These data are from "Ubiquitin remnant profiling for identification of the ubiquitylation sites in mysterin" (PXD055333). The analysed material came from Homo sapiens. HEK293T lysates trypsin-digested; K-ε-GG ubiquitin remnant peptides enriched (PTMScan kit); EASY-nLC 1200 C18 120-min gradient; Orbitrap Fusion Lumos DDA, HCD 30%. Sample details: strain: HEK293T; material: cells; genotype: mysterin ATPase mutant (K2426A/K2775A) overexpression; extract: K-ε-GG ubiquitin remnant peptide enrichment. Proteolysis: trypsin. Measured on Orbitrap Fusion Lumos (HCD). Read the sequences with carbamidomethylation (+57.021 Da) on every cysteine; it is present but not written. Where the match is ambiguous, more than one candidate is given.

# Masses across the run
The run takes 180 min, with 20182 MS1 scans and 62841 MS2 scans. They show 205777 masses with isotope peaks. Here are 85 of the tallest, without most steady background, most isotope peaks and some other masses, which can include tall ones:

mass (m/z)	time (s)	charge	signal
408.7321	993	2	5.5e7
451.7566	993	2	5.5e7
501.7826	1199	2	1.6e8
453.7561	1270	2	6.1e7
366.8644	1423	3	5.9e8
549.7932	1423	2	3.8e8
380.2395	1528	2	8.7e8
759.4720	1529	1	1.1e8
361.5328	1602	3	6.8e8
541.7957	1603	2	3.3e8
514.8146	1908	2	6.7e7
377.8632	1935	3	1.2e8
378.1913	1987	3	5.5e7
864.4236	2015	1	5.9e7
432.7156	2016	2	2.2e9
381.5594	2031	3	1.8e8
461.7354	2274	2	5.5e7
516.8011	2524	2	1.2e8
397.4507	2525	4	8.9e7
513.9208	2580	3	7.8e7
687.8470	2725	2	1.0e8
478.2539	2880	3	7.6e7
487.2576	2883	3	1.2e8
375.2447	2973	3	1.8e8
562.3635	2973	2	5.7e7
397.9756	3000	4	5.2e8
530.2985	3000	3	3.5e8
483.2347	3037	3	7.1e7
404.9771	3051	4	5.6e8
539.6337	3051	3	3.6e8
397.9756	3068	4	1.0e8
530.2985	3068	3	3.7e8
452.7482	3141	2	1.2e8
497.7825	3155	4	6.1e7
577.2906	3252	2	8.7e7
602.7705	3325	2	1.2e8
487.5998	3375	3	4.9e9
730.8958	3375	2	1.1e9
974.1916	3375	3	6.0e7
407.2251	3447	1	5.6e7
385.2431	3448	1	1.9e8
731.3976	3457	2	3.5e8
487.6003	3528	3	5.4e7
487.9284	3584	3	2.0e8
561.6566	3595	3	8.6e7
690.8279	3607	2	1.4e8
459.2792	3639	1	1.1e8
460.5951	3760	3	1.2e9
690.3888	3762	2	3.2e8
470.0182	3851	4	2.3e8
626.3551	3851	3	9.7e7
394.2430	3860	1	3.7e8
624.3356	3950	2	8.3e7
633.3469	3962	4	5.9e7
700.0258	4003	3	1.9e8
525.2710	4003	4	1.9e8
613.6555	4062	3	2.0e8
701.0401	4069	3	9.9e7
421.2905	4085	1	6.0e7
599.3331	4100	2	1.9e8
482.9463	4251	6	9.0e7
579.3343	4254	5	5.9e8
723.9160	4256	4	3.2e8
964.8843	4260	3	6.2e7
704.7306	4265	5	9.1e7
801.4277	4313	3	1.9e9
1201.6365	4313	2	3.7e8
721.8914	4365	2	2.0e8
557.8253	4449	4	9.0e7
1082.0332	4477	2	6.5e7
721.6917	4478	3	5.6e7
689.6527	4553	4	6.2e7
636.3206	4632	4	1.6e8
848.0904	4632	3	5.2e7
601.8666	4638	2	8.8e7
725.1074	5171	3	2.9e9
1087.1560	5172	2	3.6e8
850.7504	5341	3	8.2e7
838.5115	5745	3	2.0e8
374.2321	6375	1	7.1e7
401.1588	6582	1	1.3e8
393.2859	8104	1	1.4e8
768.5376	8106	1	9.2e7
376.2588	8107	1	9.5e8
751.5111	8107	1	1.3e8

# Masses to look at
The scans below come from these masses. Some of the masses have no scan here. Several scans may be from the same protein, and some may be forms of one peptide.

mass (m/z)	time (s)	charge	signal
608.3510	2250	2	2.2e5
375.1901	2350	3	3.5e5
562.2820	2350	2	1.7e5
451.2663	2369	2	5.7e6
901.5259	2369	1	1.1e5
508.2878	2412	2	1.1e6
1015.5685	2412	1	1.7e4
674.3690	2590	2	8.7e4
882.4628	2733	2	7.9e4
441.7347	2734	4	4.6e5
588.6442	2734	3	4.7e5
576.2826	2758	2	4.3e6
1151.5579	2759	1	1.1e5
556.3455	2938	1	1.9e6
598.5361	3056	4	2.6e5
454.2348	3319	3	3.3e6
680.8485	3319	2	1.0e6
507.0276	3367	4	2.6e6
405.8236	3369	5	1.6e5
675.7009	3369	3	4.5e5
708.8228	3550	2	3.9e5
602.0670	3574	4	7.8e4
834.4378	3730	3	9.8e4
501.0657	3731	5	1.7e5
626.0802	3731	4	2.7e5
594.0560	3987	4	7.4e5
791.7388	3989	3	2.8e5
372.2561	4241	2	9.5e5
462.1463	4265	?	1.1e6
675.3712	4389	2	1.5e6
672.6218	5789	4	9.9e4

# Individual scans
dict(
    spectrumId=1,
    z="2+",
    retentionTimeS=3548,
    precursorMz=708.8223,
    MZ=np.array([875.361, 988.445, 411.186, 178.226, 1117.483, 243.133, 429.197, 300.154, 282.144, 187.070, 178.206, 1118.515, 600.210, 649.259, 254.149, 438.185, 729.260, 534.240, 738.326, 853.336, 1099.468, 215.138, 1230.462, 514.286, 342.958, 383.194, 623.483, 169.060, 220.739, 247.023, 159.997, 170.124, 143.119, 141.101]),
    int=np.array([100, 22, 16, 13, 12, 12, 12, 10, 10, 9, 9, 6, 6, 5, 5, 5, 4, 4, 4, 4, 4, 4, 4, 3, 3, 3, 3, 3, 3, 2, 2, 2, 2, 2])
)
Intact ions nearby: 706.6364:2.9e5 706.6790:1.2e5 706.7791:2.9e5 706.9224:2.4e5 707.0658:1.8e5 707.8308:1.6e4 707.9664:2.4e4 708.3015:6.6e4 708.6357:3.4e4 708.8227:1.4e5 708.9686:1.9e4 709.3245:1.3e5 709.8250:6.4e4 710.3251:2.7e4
Interpreted peaks:
| m/z | ion |
|---|---|
| 534.240 | y4 |
| 649.259 | y5 |
| 875.361 | y7 |
| 438.185 | y7^2 |
| 988.445 | y8 |
| 1117.483 | y9 |
| 187.070 | b2 |
| 300.154 | b3 |
| 429.197 | b4 |
| 1099.468 | y9-H2O |
| 169.060 | b2-H2O |
| 282.144 | b3-H2O |
| 411.186 | b4-H2O |
| 215.138 | int LE-CO |
| 243.133 | int LE |
| 600.210 | int PEDEE |
| 729.260 | int PEDEEE |
Interpretation: EGLELPEDEEEK
Certainty: 0.99

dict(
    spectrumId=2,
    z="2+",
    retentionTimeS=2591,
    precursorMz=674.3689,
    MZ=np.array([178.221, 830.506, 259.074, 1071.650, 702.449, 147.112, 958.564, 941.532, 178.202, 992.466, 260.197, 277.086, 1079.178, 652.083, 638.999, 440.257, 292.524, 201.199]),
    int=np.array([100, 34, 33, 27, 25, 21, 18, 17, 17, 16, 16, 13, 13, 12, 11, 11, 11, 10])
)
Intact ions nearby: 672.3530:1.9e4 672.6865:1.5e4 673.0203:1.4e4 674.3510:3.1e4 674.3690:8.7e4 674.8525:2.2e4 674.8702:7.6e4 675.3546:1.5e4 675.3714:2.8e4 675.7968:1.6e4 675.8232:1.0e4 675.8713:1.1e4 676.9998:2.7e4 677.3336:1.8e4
Interpreted peaks:
| m/z | ion |
|---|---|
| 147.112 | y1 |
| 260.197 | y2 |
| 702.449 | y5 |
| 830.506 | y6 |
| 958.564 | y7 |
| 1071.650 | y8 |
| 277.086 | b2 |
| 941.532 | y7-NH3 |
| 259.074 | b2-H2O |
Interpretation: EM(+15.99)LQQSK(+114.04)ILK
Certainty: 0.99

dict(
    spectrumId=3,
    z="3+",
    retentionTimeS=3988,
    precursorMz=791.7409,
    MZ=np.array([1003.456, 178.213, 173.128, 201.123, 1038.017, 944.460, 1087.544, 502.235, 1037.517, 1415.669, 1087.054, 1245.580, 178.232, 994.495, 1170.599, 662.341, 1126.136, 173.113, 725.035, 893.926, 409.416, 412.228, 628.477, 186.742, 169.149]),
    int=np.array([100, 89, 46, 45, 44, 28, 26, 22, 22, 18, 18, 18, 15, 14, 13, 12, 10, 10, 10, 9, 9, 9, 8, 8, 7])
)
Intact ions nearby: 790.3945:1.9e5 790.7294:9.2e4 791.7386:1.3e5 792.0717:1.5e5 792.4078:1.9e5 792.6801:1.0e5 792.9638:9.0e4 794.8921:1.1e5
Interpreted peaks:
| m/z | ion |
|---|---|
| 662.341 | y5 |
| 1003.456 | y8 |
| 502.235 | y8^2 |
| 1245.580 | y10 |
| 1415.669 | y12 |
| 893.926 | y14^2 |
| 944.460 | y15^2 |
| 1037.517 | y17^2 |
| 1087.054 | y18^2 |
| 725.035 | y18^3 |
| 201.123 | b2 |
| 173.128 | a2 |
| 1038.017 | y17^2+i |
Interpretation: SLVSVTK(+114.04)EGLELPEDEEEKK
Certainty: 0.90

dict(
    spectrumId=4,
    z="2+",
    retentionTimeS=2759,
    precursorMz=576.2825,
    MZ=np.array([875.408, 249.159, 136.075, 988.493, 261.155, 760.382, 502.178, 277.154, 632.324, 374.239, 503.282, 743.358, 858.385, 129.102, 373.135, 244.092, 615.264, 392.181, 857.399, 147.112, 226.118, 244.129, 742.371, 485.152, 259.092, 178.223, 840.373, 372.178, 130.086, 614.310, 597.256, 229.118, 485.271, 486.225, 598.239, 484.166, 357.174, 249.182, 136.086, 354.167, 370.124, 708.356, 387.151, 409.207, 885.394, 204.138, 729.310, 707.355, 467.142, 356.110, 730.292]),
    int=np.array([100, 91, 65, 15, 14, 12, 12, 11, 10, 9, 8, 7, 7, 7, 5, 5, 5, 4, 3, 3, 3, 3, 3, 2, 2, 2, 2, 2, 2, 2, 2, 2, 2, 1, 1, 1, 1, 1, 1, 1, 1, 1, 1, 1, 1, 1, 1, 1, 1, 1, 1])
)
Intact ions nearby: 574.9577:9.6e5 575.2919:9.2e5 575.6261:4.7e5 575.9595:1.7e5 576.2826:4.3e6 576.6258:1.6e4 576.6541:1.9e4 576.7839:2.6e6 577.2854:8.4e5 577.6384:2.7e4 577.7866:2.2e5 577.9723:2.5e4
Interpreted peaks:
| m/z | ion |
|---|---|
| 147.112 | y1 |
| 261.155 | y2 |
| 374.239 | y3 |
| 503.282 | y4 |
| 632.324 | y5 |
| 760.382 | y6 |
| 875.408 | y7 |
| 988.493 | y8 |
| 277.154 | b2 |
| 392.181 | b3 |
| 129.102 | y1-H2O |
| 130.086 | y1-NH3 |
| 244.129 | y2-NH3 |
| 485.271 | y4-H2O |
| 614.310 | y5-H2O |
| 742.371 | y6-H2O |
| 743.358 | y6-NH3 |
| 372.178 | y6-NH3^2 |
| 857.399 | y7-H2O |
| 858.385 | y7-NH3 |
| 249.159 | a2 |
| 229.118 | int ID |
| 244.092 | int DQ |
| 259.092 | int EE |
| 357.174 | int IDQ |
| 373.135 | int DQE |
| 387.151 | int QEE |
| 502.178 | int DQEE |
| 136.075 | immonium Y |
Interpretation: YIDQEELNK
Certainty: 0.99

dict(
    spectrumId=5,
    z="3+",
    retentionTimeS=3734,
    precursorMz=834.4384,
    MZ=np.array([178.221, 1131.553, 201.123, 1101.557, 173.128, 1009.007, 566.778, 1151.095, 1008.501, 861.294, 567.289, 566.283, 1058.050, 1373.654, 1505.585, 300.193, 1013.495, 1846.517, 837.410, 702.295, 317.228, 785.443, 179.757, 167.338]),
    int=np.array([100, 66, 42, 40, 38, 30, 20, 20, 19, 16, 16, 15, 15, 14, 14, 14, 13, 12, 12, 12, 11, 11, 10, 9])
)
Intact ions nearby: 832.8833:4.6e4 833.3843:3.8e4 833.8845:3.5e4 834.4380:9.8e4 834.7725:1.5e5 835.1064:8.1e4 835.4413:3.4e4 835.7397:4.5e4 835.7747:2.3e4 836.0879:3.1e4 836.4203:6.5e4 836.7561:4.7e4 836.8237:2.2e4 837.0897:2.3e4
Relative to scan 3, this peptide measures about 128.09 Da heavier. Shared peaks include that scan's b2. Shifted by that mass, divided by the ion's charge: that scan's y8 to 1131.553 (y9 here), y8^2 to 566.283 (y9^2 here), y10 to 1373.654 (y11 here), y15^2 to 1008.501 (y16^2 here), y17^2 to 1101.557 (y18^2 here).
Interpreted peaks:
| m/z | ion |
|---|---|
| 1131.553 | y9 |
| 566.283 | y9^2 |
| 1373.654 | y11 |
| 1008.501 | y16^2 |
| 1058.050 | y17^2 |
| 1101.557 | y18^2 |
| 1151.095 | y19^2 |
| 201.123 | b2 |
| 300.193 | b3 |
| 173.128 | a2 |
| 1009.007 | y16^2+i |
Interpretation: SLVSVTK(+114.04)EGLELPEDEEEKKK
Certainty: 0.90

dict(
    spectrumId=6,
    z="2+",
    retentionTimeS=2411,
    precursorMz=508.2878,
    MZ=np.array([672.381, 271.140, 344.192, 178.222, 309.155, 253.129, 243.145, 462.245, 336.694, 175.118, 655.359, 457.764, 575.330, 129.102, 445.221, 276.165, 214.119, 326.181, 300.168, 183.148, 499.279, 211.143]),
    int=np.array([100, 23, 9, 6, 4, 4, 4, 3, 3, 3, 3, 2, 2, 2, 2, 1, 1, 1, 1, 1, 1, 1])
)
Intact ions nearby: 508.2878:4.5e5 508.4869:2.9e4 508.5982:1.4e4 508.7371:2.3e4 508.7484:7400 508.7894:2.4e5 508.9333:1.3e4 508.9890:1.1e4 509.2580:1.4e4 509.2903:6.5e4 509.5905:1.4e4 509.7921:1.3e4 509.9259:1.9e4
Interpreted peaks:
| m/z | ion |
|---|---|
| 175.118 | y1 |
| 276.165 | y2 |
| 462.245 | y3 |
| 575.330 | y4 |
| 672.381 | y5 |
| 336.694 | y5^2 |
| 457.764 | y6^2 |
| 344.192 | b2 |
| 445.221 | y3-NH3 |
| 655.359 | y5-NH3 |
| 326.181 | b2-H2O |
| 499.279 | parent-H2O^2 |
| 183.148 | int PI-CO |
| 211.143 | int PI |
| 300.168 | int IW |
Interpretation: TK(+114.04)PIWTR
Certainty: 0.99

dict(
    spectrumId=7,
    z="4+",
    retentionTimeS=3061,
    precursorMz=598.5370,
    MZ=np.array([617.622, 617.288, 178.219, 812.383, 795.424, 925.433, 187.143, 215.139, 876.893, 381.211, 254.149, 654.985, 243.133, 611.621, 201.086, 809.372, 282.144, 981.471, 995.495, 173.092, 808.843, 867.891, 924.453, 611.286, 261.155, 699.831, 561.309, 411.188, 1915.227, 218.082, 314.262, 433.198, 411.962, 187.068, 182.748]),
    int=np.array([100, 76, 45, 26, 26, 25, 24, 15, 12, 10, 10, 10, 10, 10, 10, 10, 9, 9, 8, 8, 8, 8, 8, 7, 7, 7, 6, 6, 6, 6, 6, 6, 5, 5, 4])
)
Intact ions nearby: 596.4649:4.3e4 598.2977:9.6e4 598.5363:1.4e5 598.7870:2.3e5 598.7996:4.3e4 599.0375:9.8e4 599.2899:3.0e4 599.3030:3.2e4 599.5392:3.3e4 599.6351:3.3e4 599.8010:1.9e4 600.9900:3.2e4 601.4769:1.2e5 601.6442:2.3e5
Interpreted peaks:
| m/z | ion |
|---|---|
| 561.309 | y8^2 |
| 812.383 | y12^2 |
| 876.893 | y13^2 |
| 925.433 | y14^2 |
| 617.288 | y14^3 |
| 654.985 | y15^3 |
| 187.068 | b2 |
| 699.831 | b12^2 |
| 173.092 | y3-H2O^2 |
| 867.891 | y13-H2O^2 |
| 282.144 | b3-H2O |
| 411.188 | b4-H2O |
| 617.622 | y14^3+i |
Interpretation: EGLELPEDEEEKK(+114.04)KMEESK
Certainty: 0.35
Not ruled out: EGLELPEDEEEK(+114.04)KKMEESK (confidence 0.25); EGLELPEDEEEKKK(+114.04)MEESK (confidence 0.20); EGLELPEDEEEKKKMEESK(+114.04) (confidence 0.05)
Positional isomers that this scan does not fully resolve.

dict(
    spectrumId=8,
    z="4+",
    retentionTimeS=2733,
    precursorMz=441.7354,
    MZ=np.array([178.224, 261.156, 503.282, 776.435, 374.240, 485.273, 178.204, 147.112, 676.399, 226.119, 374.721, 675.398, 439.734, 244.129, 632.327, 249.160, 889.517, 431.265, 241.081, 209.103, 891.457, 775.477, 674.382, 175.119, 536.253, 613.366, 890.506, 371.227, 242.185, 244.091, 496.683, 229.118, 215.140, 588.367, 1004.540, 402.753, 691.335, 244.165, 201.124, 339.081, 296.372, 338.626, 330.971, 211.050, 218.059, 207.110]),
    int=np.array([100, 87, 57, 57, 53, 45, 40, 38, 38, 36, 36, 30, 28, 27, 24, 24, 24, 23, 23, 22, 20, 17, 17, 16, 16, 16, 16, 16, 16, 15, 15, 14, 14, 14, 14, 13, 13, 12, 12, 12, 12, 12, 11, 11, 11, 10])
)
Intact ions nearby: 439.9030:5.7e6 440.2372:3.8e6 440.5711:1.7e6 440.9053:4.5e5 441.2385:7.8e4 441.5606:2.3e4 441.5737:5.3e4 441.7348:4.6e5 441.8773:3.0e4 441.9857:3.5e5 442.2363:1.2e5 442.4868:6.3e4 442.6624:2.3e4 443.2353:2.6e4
Compared with scan 4, this peptide measures about 612.36 Da heavier. Shared peaks include scan 4's y1, y2, y3, y4 and y5. Moved by the same mass: that scan's b2 to 889.517 (b6 here), b3 to 1004.540 (b7 here).
Interpreted peaks:
| m/z | ion |
|---|---|
| 147.112 | y1 |
| 261.156 | y2 |
| 374.240 | y3 |
| 503.282 | y4 |
| 632.327 | y5 |
| 242.185 | b2 |
| 371.227 | b3 |
| 613.366 | b4 |
| 776.435 | b5 |
| 889.517 | b6 |
| 1004.540 | b7 |
| 244.129 | y2-NH3 |
| 485.273 | y4-H2O |
| 201.124 | int ID-CO |
| 229.118 | int ID |
| 244.091 | int DQ |
Interpretation: IKEK(+114.04)YIDQEELNK
Certainty: 0.99

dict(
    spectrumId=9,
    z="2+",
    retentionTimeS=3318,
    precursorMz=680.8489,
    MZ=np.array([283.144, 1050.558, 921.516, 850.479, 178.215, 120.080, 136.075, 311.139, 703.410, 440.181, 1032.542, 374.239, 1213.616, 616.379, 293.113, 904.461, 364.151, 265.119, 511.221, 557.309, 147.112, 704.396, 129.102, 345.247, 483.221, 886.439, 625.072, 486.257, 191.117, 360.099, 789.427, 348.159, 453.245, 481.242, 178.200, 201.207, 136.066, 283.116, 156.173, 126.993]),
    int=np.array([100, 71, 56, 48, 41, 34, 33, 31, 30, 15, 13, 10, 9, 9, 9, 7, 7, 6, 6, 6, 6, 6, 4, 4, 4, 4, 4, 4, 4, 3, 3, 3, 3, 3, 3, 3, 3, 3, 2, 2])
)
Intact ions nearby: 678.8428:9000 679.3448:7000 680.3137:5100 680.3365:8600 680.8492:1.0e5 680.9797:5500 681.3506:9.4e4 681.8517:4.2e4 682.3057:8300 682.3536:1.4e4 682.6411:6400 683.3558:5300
Interpreted peaks:
| m/z | ion |
|---|---|
| 147.112 | y1 |
| 374.239 | y3 |
| 616.379 | y4 |
| 703.410 | y5 |
| 850.479 | y6 |
| 921.516 | y7 |
| 1050.558 | y8 |
| 1213.616 | y9 |
| 311.139 | b2 |
| 440.181 | b3 |
| 511.221 | b4 |
| 129.102 | y1-H2O |
| 1032.542 | y8-H2O |
| 283.144 | a2 |
| 483.221 | a4 |
| 265.119 | int YE-CO |
| 293.113 | int YE |
| 364.151 | int YEA |
| 120.080 | immonium F |
| 136.075 | immonium Y |
Interpretation: FYEAFSK(+114.04)NLK
Certainty: 0.99

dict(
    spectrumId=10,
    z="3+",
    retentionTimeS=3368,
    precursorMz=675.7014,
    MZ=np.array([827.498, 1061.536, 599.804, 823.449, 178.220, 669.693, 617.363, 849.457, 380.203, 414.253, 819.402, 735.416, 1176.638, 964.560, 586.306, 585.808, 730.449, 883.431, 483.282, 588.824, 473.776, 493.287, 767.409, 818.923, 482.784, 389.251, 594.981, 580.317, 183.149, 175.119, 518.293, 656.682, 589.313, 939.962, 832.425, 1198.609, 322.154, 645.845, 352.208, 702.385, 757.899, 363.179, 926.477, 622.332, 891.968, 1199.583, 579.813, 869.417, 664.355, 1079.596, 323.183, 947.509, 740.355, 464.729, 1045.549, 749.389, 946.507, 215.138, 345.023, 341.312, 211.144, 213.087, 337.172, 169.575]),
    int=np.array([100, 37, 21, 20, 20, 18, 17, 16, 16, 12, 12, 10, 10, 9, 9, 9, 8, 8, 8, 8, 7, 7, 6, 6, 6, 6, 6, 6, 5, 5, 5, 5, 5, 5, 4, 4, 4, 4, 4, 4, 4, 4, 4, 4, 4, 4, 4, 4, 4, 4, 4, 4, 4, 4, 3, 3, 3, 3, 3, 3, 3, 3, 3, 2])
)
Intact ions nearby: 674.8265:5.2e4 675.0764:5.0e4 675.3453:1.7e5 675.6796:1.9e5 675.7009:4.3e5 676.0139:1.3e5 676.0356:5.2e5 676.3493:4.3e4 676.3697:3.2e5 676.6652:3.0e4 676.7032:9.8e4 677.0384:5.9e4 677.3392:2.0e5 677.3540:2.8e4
Interpreted peaks:
| m/z | ion |
|---|---|
| 175.119 | y1 |
| 389.251 | y3 |
| 518.293 | y4 |
| 617.363 | y5 |
| 730.449 | y6 |
| 827.498 | y7 |
| 414.253 | y7^2 |
| 964.560 | y8 |
| 482.784 | y8^2 |
| 1079.596 | y9 |
| 1176.638 | y10 |
| 588.824 | y10^2 |
| 645.845 | y11^2 |
| 702.385 | y12^2 |
| 823.449 | y14^2 |
| 891.968 | y15^2 |
| 380.203 | b2 |
| 493.287 | b3 |
| 622.332 | b4 |
| 735.416 | b5 |
| 849.457 | b6 |
| 946.507 | b7 |
| 1061.536 | b8 |
| 1198.609 | b9 |
| 599.804 | b9^2 |
| 818.923 | b13^2 |
| 473.776 | y8-H2O^2 |
| 579.813 | y10-H2O^2 |
| 580.317 | y10-NH3^2 |
| 757.899 | y13-H2O^2 |
| 363.179 | b2-NH3 |
| 832.425 | b6-NH3 |
| 352.208 | a2 |
| 669.693 | parent-H2O^3 |
| 183.149 | int PI-CO |
| 211.144 | int PI |
| 213.087 | int PD |
| 215.138 | int TL |
| 947.509 | b7+i |
Interpretation: K(+114.04)HLEINPDHPIVETLR
Certainty: 0.99

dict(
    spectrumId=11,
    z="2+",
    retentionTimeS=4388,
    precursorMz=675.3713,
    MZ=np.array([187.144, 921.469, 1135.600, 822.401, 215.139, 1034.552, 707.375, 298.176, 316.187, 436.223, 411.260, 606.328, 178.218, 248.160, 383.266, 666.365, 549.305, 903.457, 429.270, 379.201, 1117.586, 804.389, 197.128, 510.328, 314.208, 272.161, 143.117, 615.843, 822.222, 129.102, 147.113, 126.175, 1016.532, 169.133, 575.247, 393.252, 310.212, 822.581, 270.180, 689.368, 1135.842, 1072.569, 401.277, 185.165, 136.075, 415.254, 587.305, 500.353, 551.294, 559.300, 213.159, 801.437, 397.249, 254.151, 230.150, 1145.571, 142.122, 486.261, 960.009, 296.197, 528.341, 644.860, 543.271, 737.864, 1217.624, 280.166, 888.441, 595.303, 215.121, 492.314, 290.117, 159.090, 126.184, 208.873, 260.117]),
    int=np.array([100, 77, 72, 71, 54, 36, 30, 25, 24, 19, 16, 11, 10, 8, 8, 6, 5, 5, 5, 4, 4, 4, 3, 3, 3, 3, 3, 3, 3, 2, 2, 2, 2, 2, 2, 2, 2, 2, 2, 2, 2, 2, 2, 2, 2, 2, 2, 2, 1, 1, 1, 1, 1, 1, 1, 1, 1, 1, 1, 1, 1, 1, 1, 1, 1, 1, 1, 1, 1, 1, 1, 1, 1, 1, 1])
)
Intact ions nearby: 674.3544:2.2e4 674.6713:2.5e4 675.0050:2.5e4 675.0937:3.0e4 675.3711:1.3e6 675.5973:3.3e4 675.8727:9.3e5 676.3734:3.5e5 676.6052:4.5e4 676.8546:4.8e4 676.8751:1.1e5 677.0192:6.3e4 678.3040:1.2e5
Interpreted peaks:
| m/z | ion |
|---|---|
| 147.113 | y1 |
| 248.160 | y2 |
| 379.201 | y3 |
| 436.223 | y4 |
| 549.305 | y5 |
| 606.328 | y6 |
| 707.375 | y7 |
| 822.401 | y8 |
| 921.469 | y9 |
| 1034.552 | y10 |
| 1135.600 | y11 |
| 215.139 | b2 |
| 316.187 | b3 |
| 429.270 | b4 |
| 528.341 | b5 |
| 801.437 | b8 |
| 129.102 | y1-H2O |
| 230.150 | y2-H2O |
| 689.368 | y7-H2O |
| 804.389 | y8-H2O |
| 903.457 | y9-H2O |
| 1117.586 | y11-H2O |
| 559.300 | y11-H2O^2 |
| 615.843 | y12-H2O^2 |
| 197.128 | b2-H2O |
| 298.176 | b3-H2O |
| 411.260 | b4-H2O |
| 510.328 | b5-H2O |
| 187.144 | a2 |
| 401.277 | a4 |
| 666.365 | parent-H2O^2 |
| 185.165 | int IV-CO |
| 213.159 | int IV |
| 254.151 | int TGI-H2O |
| 272.161 | int TGI |
| 290.117 | int GMT |
| 296.197 | int TIV-H2O |
| 314.208 | int TIV |
Interpretation: TLTIVDTGIGMTK
Certainty: 0.50
Not ruled out: TLTLVDTGIGMTK (confidence 0.50)
I/L variants: identical fragment masses.

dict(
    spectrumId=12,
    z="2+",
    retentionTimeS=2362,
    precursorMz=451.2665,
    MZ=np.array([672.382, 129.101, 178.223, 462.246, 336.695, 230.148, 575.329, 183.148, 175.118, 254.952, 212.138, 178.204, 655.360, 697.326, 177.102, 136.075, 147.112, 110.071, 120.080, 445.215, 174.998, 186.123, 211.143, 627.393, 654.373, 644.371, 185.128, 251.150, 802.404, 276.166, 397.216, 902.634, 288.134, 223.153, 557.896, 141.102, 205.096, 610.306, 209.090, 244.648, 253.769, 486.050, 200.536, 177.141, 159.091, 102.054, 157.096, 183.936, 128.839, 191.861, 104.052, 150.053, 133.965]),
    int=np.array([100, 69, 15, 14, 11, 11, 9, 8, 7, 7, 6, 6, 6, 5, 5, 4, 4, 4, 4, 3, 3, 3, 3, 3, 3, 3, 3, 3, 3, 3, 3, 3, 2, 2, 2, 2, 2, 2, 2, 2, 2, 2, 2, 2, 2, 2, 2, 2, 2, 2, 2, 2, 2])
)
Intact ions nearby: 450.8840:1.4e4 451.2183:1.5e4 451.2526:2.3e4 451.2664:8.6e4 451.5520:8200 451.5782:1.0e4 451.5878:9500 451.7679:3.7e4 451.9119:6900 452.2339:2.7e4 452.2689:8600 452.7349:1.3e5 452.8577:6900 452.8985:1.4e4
Against scan 6, the neutral mass is about 114.04 Da lighter. The peaks in common include scan 6's y1, y2, y3, y4, y5 and y5^2. Shifted by that mass: scan 6's b2 to 230.148.
Interpreted peaks:
| m/z | ion |
|---|---|
| 175.118 | y1 |
| 276.166 | y2 |
| 462.246 | y3 |
| 575.329 | y4 |
| 672.382 | y5 |
| 336.695 | y5^2 |
| 230.148 | b2 |
| 445.215 | y3-NH3 |
| 654.373 | y5-H2O |
| 655.360 | y5-NH3 |
| 212.138 | b2-H2O |
| 183.148 | int PI-CO |
| 211.143 | int PI |
| 288.134 | int WT |
| 159.091 | immonium W |
Interpretation: TKPIWTR
Certainty: 0.98

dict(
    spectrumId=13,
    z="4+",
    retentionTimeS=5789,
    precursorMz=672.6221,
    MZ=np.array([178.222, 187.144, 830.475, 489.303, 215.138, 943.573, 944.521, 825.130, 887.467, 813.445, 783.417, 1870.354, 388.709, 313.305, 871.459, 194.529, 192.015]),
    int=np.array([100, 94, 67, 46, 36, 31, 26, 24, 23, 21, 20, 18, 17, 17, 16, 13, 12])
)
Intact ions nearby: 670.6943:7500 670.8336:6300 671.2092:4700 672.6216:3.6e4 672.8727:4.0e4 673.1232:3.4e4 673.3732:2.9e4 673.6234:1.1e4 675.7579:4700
Interpreted peaks:
| m/z | ion |
|---|---|
| 489.303 | y5 |
| 830.475 | y8 |
| 943.573 | y9 |
| 887.467 | y16^2 |
| 825.130 | y23^3 |
| 215.138 | b2 |
| 813.445 | y8-NH3 |
| 783.417 | b8-H2O |
| 187.144 | a2 |
Interpretation: TLTIVDTGIGMTK(+114.04)ADLINNLGTIAK
Certainty: 0.30
Not ruled out: TLTLVDTGIGMTK(+114.04)ADLINNLGTIAK (confidence 0.30); another sequence or form (confidence 0.40)
I/L variants: identical fragment masses.

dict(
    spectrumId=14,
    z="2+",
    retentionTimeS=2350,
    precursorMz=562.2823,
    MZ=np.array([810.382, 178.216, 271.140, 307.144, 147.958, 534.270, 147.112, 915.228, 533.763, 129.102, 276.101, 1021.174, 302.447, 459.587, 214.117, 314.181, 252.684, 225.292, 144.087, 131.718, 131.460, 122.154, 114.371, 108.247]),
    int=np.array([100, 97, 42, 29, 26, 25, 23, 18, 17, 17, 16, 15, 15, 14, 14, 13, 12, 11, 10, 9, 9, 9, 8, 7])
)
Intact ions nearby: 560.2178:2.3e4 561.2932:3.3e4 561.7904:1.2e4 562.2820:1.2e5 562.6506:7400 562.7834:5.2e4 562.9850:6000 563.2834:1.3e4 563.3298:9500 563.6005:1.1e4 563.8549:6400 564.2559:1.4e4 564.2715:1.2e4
Interpreted peaks:
| m/z | ion |
|---|---|
| 147.112 | y1 |
| 307.144 | y2 |
| 534.270 | y4 |
| 810.382 | y6 |
| 314.181 | b2 |
| 129.102 | y1-H2O |
Interpretation: AK(+114.04)FENLCK
Certainty: 0.99

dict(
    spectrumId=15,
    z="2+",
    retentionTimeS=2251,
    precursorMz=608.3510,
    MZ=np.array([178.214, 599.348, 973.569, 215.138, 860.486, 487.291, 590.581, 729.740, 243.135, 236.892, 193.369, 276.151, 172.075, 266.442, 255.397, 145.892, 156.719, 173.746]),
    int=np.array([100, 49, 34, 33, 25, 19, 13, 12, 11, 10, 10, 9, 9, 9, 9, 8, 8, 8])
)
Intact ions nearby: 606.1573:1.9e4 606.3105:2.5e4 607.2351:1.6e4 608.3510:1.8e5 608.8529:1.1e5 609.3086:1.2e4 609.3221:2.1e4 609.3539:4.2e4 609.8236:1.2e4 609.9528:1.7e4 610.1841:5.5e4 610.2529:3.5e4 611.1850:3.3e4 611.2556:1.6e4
Interpreted peaks:
| m/z | ion |
|---|---|
| 276.151 | y2 |
| 860.486 | y6 |
| 973.569 | y7 |
| 487.291 | y7^2 |
| 243.135 | b2 |
| 599.348 | b5 |
| 215.138 | a2 |
Interpretation: EILDKK(+114.04)VEK
Certainty: 0.50
Not ruled out: EILDK(+114.04)KVEK (confidence 0.40); EILDKKVEK(+114.04) (confidence 0.10)
Positional isomers that this scan does not fully resolve.

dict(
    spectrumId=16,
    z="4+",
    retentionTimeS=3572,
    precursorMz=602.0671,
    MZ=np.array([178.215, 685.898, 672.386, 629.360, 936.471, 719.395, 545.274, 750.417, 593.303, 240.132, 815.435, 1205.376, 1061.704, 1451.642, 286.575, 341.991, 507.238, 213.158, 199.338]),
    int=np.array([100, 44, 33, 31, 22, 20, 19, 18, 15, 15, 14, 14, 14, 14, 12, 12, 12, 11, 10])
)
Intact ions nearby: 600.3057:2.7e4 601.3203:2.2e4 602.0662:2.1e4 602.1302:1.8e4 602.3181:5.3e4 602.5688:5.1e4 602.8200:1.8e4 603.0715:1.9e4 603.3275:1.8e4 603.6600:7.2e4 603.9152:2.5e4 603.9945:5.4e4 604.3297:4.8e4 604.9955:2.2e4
Interpreted peaks:
| m/z | ion |
|---|---|
| 672.386 | y5 |
| 629.360 | y9^2 |
| 685.898 | y10^2 |
| 750.417 | y11^2 |
| 936.471 | y14^2 |
| 240.132 | b2-H2O |
Interpretation: EKYIDQEELNK(+114.04)TKPIWTR
Certainty: 0.60
Not ruled out: EKYIDQEELNKTK(+114.04)PIWTR (confidence 0.30)
Positional isomers that this scan does not fully resolve.

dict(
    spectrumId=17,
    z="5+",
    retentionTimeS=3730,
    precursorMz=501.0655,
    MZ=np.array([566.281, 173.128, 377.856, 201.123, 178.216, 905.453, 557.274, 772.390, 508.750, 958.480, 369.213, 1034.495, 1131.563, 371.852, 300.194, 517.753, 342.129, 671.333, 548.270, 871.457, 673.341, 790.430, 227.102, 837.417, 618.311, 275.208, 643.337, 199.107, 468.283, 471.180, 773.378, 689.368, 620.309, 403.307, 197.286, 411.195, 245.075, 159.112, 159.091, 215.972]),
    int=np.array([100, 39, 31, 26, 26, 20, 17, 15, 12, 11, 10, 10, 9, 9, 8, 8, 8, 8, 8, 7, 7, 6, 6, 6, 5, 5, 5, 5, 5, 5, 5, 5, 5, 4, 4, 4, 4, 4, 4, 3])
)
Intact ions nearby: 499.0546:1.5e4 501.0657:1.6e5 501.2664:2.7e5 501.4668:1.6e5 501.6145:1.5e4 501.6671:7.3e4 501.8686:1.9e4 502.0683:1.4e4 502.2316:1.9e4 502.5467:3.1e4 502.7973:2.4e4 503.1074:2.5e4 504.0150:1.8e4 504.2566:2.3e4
The same neutral mass as scan 5, at another charge and at about the same time. The peaks in common include scan 5's b2, b3, y9 and y9^2.
Interpreted peaks:
| m/z | ion |
|---|---|
| 275.208 | y2 |
| 403.307 | y3 |
| 790.430 | y6 |
| 905.453 | y7 |
| 1034.495 | y8 |
| 517.753 | y8^2 |
| 1131.563 | y9 |
| 566.281 | y9^2 |
| 377.856 | y9^3 |
| 772.390 | y13^2 |
| 201.123 | b2 |
| 300.194 | b3 |
| 508.750 | y8-H2O^2 |
| 557.274 | y9-H2O^2 |
| 369.213 | b4-H2O |
| 468.283 | b5-H2O |
| 173.128 | a2 |
| 199.107 | int PE-CO |
| 227.102 | int PE |
| 245.075 | int ED |
| 342.129 | int PED |
Interpretation: SLVSVTK(+114.04)EGLELPEDEEEKKK
Certainty: 0.90

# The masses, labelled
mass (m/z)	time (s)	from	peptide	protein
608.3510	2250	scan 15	EILDKK(+114.04)VEK (site uncertain)	HSP90AB1 (or a close relative)
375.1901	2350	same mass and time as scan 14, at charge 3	AK(+114.04)FENLCK	HSP90AB1 (or a close relative)
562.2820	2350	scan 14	AK(+114.04)FENLCK	HSP90AB1 (or a close relative)
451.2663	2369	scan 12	TKPIWTR	HSP90AB1 (or a close relative)
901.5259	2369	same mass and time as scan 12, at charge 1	TKPIWTR	HSP90AB1 (or a close relative)
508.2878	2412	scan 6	TK(+114.04)PIWTR	HSP90AB1 (or a close relative)
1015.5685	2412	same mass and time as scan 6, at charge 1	TK(+114.04)PIWTR	HSP90AB1 (or a close relative)
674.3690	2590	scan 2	EM(+15.99)LQQSK(+114.04)ILK	HSP90AB1 (or a close relative)
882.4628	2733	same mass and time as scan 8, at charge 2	IKEK(+114.04)YIDQEELNK	HSP90AB1 (or a close relative)
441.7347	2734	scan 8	IKEK(+114.04)YIDQEELNK	HSP90AB1 (or a close relative)
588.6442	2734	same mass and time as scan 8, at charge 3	IKEK(+114.04)YIDQEELNK	HSP90AB1 (or a close relative)
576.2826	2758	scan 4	YIDQEELNK	HSP90AB1 (or a close relative)
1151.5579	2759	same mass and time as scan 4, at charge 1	YIDQEELNK	HSP90AB1 (or a close relative)
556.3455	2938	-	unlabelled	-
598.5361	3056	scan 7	EGLELPEDEEEKK(+114.04)KMEESK (site uncertain)	HSP90AB1 (or a close relative)
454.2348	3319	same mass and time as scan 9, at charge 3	FYEAFSK(+114.04)NLK	HSP90AB1
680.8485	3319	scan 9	FYEAFSK(+114.04)NLK	HSP90AB1
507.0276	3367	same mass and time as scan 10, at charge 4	K(+114.04)HLEINPDHPIVETLR	HSP90AB1
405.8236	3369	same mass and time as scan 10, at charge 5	K(+114.04)HLEINPDHPIVETLR	HSP90AB1
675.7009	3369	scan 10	K(+114.04)HLEINPDHPIVETLR	HSP90AB1
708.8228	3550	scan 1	EGLELPEDEEEK	HSP90AB1 (or a close relative)
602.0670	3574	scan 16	EKYIDQEELNK(+114.04)TKPIWTR (site uncertain)	HSP90AB1 (or a close relative)
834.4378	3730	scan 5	SLVSVTK(+114.04)EGLELPEDEEEKKK	HSP90AB1 (or a close relative)
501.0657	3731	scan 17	SLVSVTK(+114.04)EGLELPEDEEEKKK	HSP90AB1 (or a close relative)
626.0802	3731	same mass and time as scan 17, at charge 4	SLVSVTK(+114.04)EGLELPEDEEEKKK	HSP90AB1 (or a close relative)
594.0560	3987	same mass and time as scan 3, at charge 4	SLVSVTK(+114.04)EGLELPEDEEEKK	HSP90AB1 (or a close relative)
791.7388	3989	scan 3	SLVSVTK(+114.04)EGLELPEDEEEKK	HSP90AB1 (or a close relative)
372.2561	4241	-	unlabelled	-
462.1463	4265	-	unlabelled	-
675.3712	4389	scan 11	TLTIVDTGIGMTK (I or L uncertain)	HSP90AB1 (or a close relative)
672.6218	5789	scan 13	TLTIVDTGIGMTK(+114.04)ADLINNLGTIAK (only a guess)	HSP90AB1 (or a close relative), if the peptide is right

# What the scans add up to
- Scans 1, 2, 3, 4, 5, 6, 7, 8, 9, 10, 11, 12, 14, 15, 16 and 17: 14 peptides of Heat shock protein HSP 90-beta (HSP90AB1, P08238). These scans cover residues 83-95, 272-291, 393-402, 429-438, 532-565, 569-577 and 624-639 of its 724 residues. 12 of the peptides could also come from a close relative. Scan 13 may belong here too.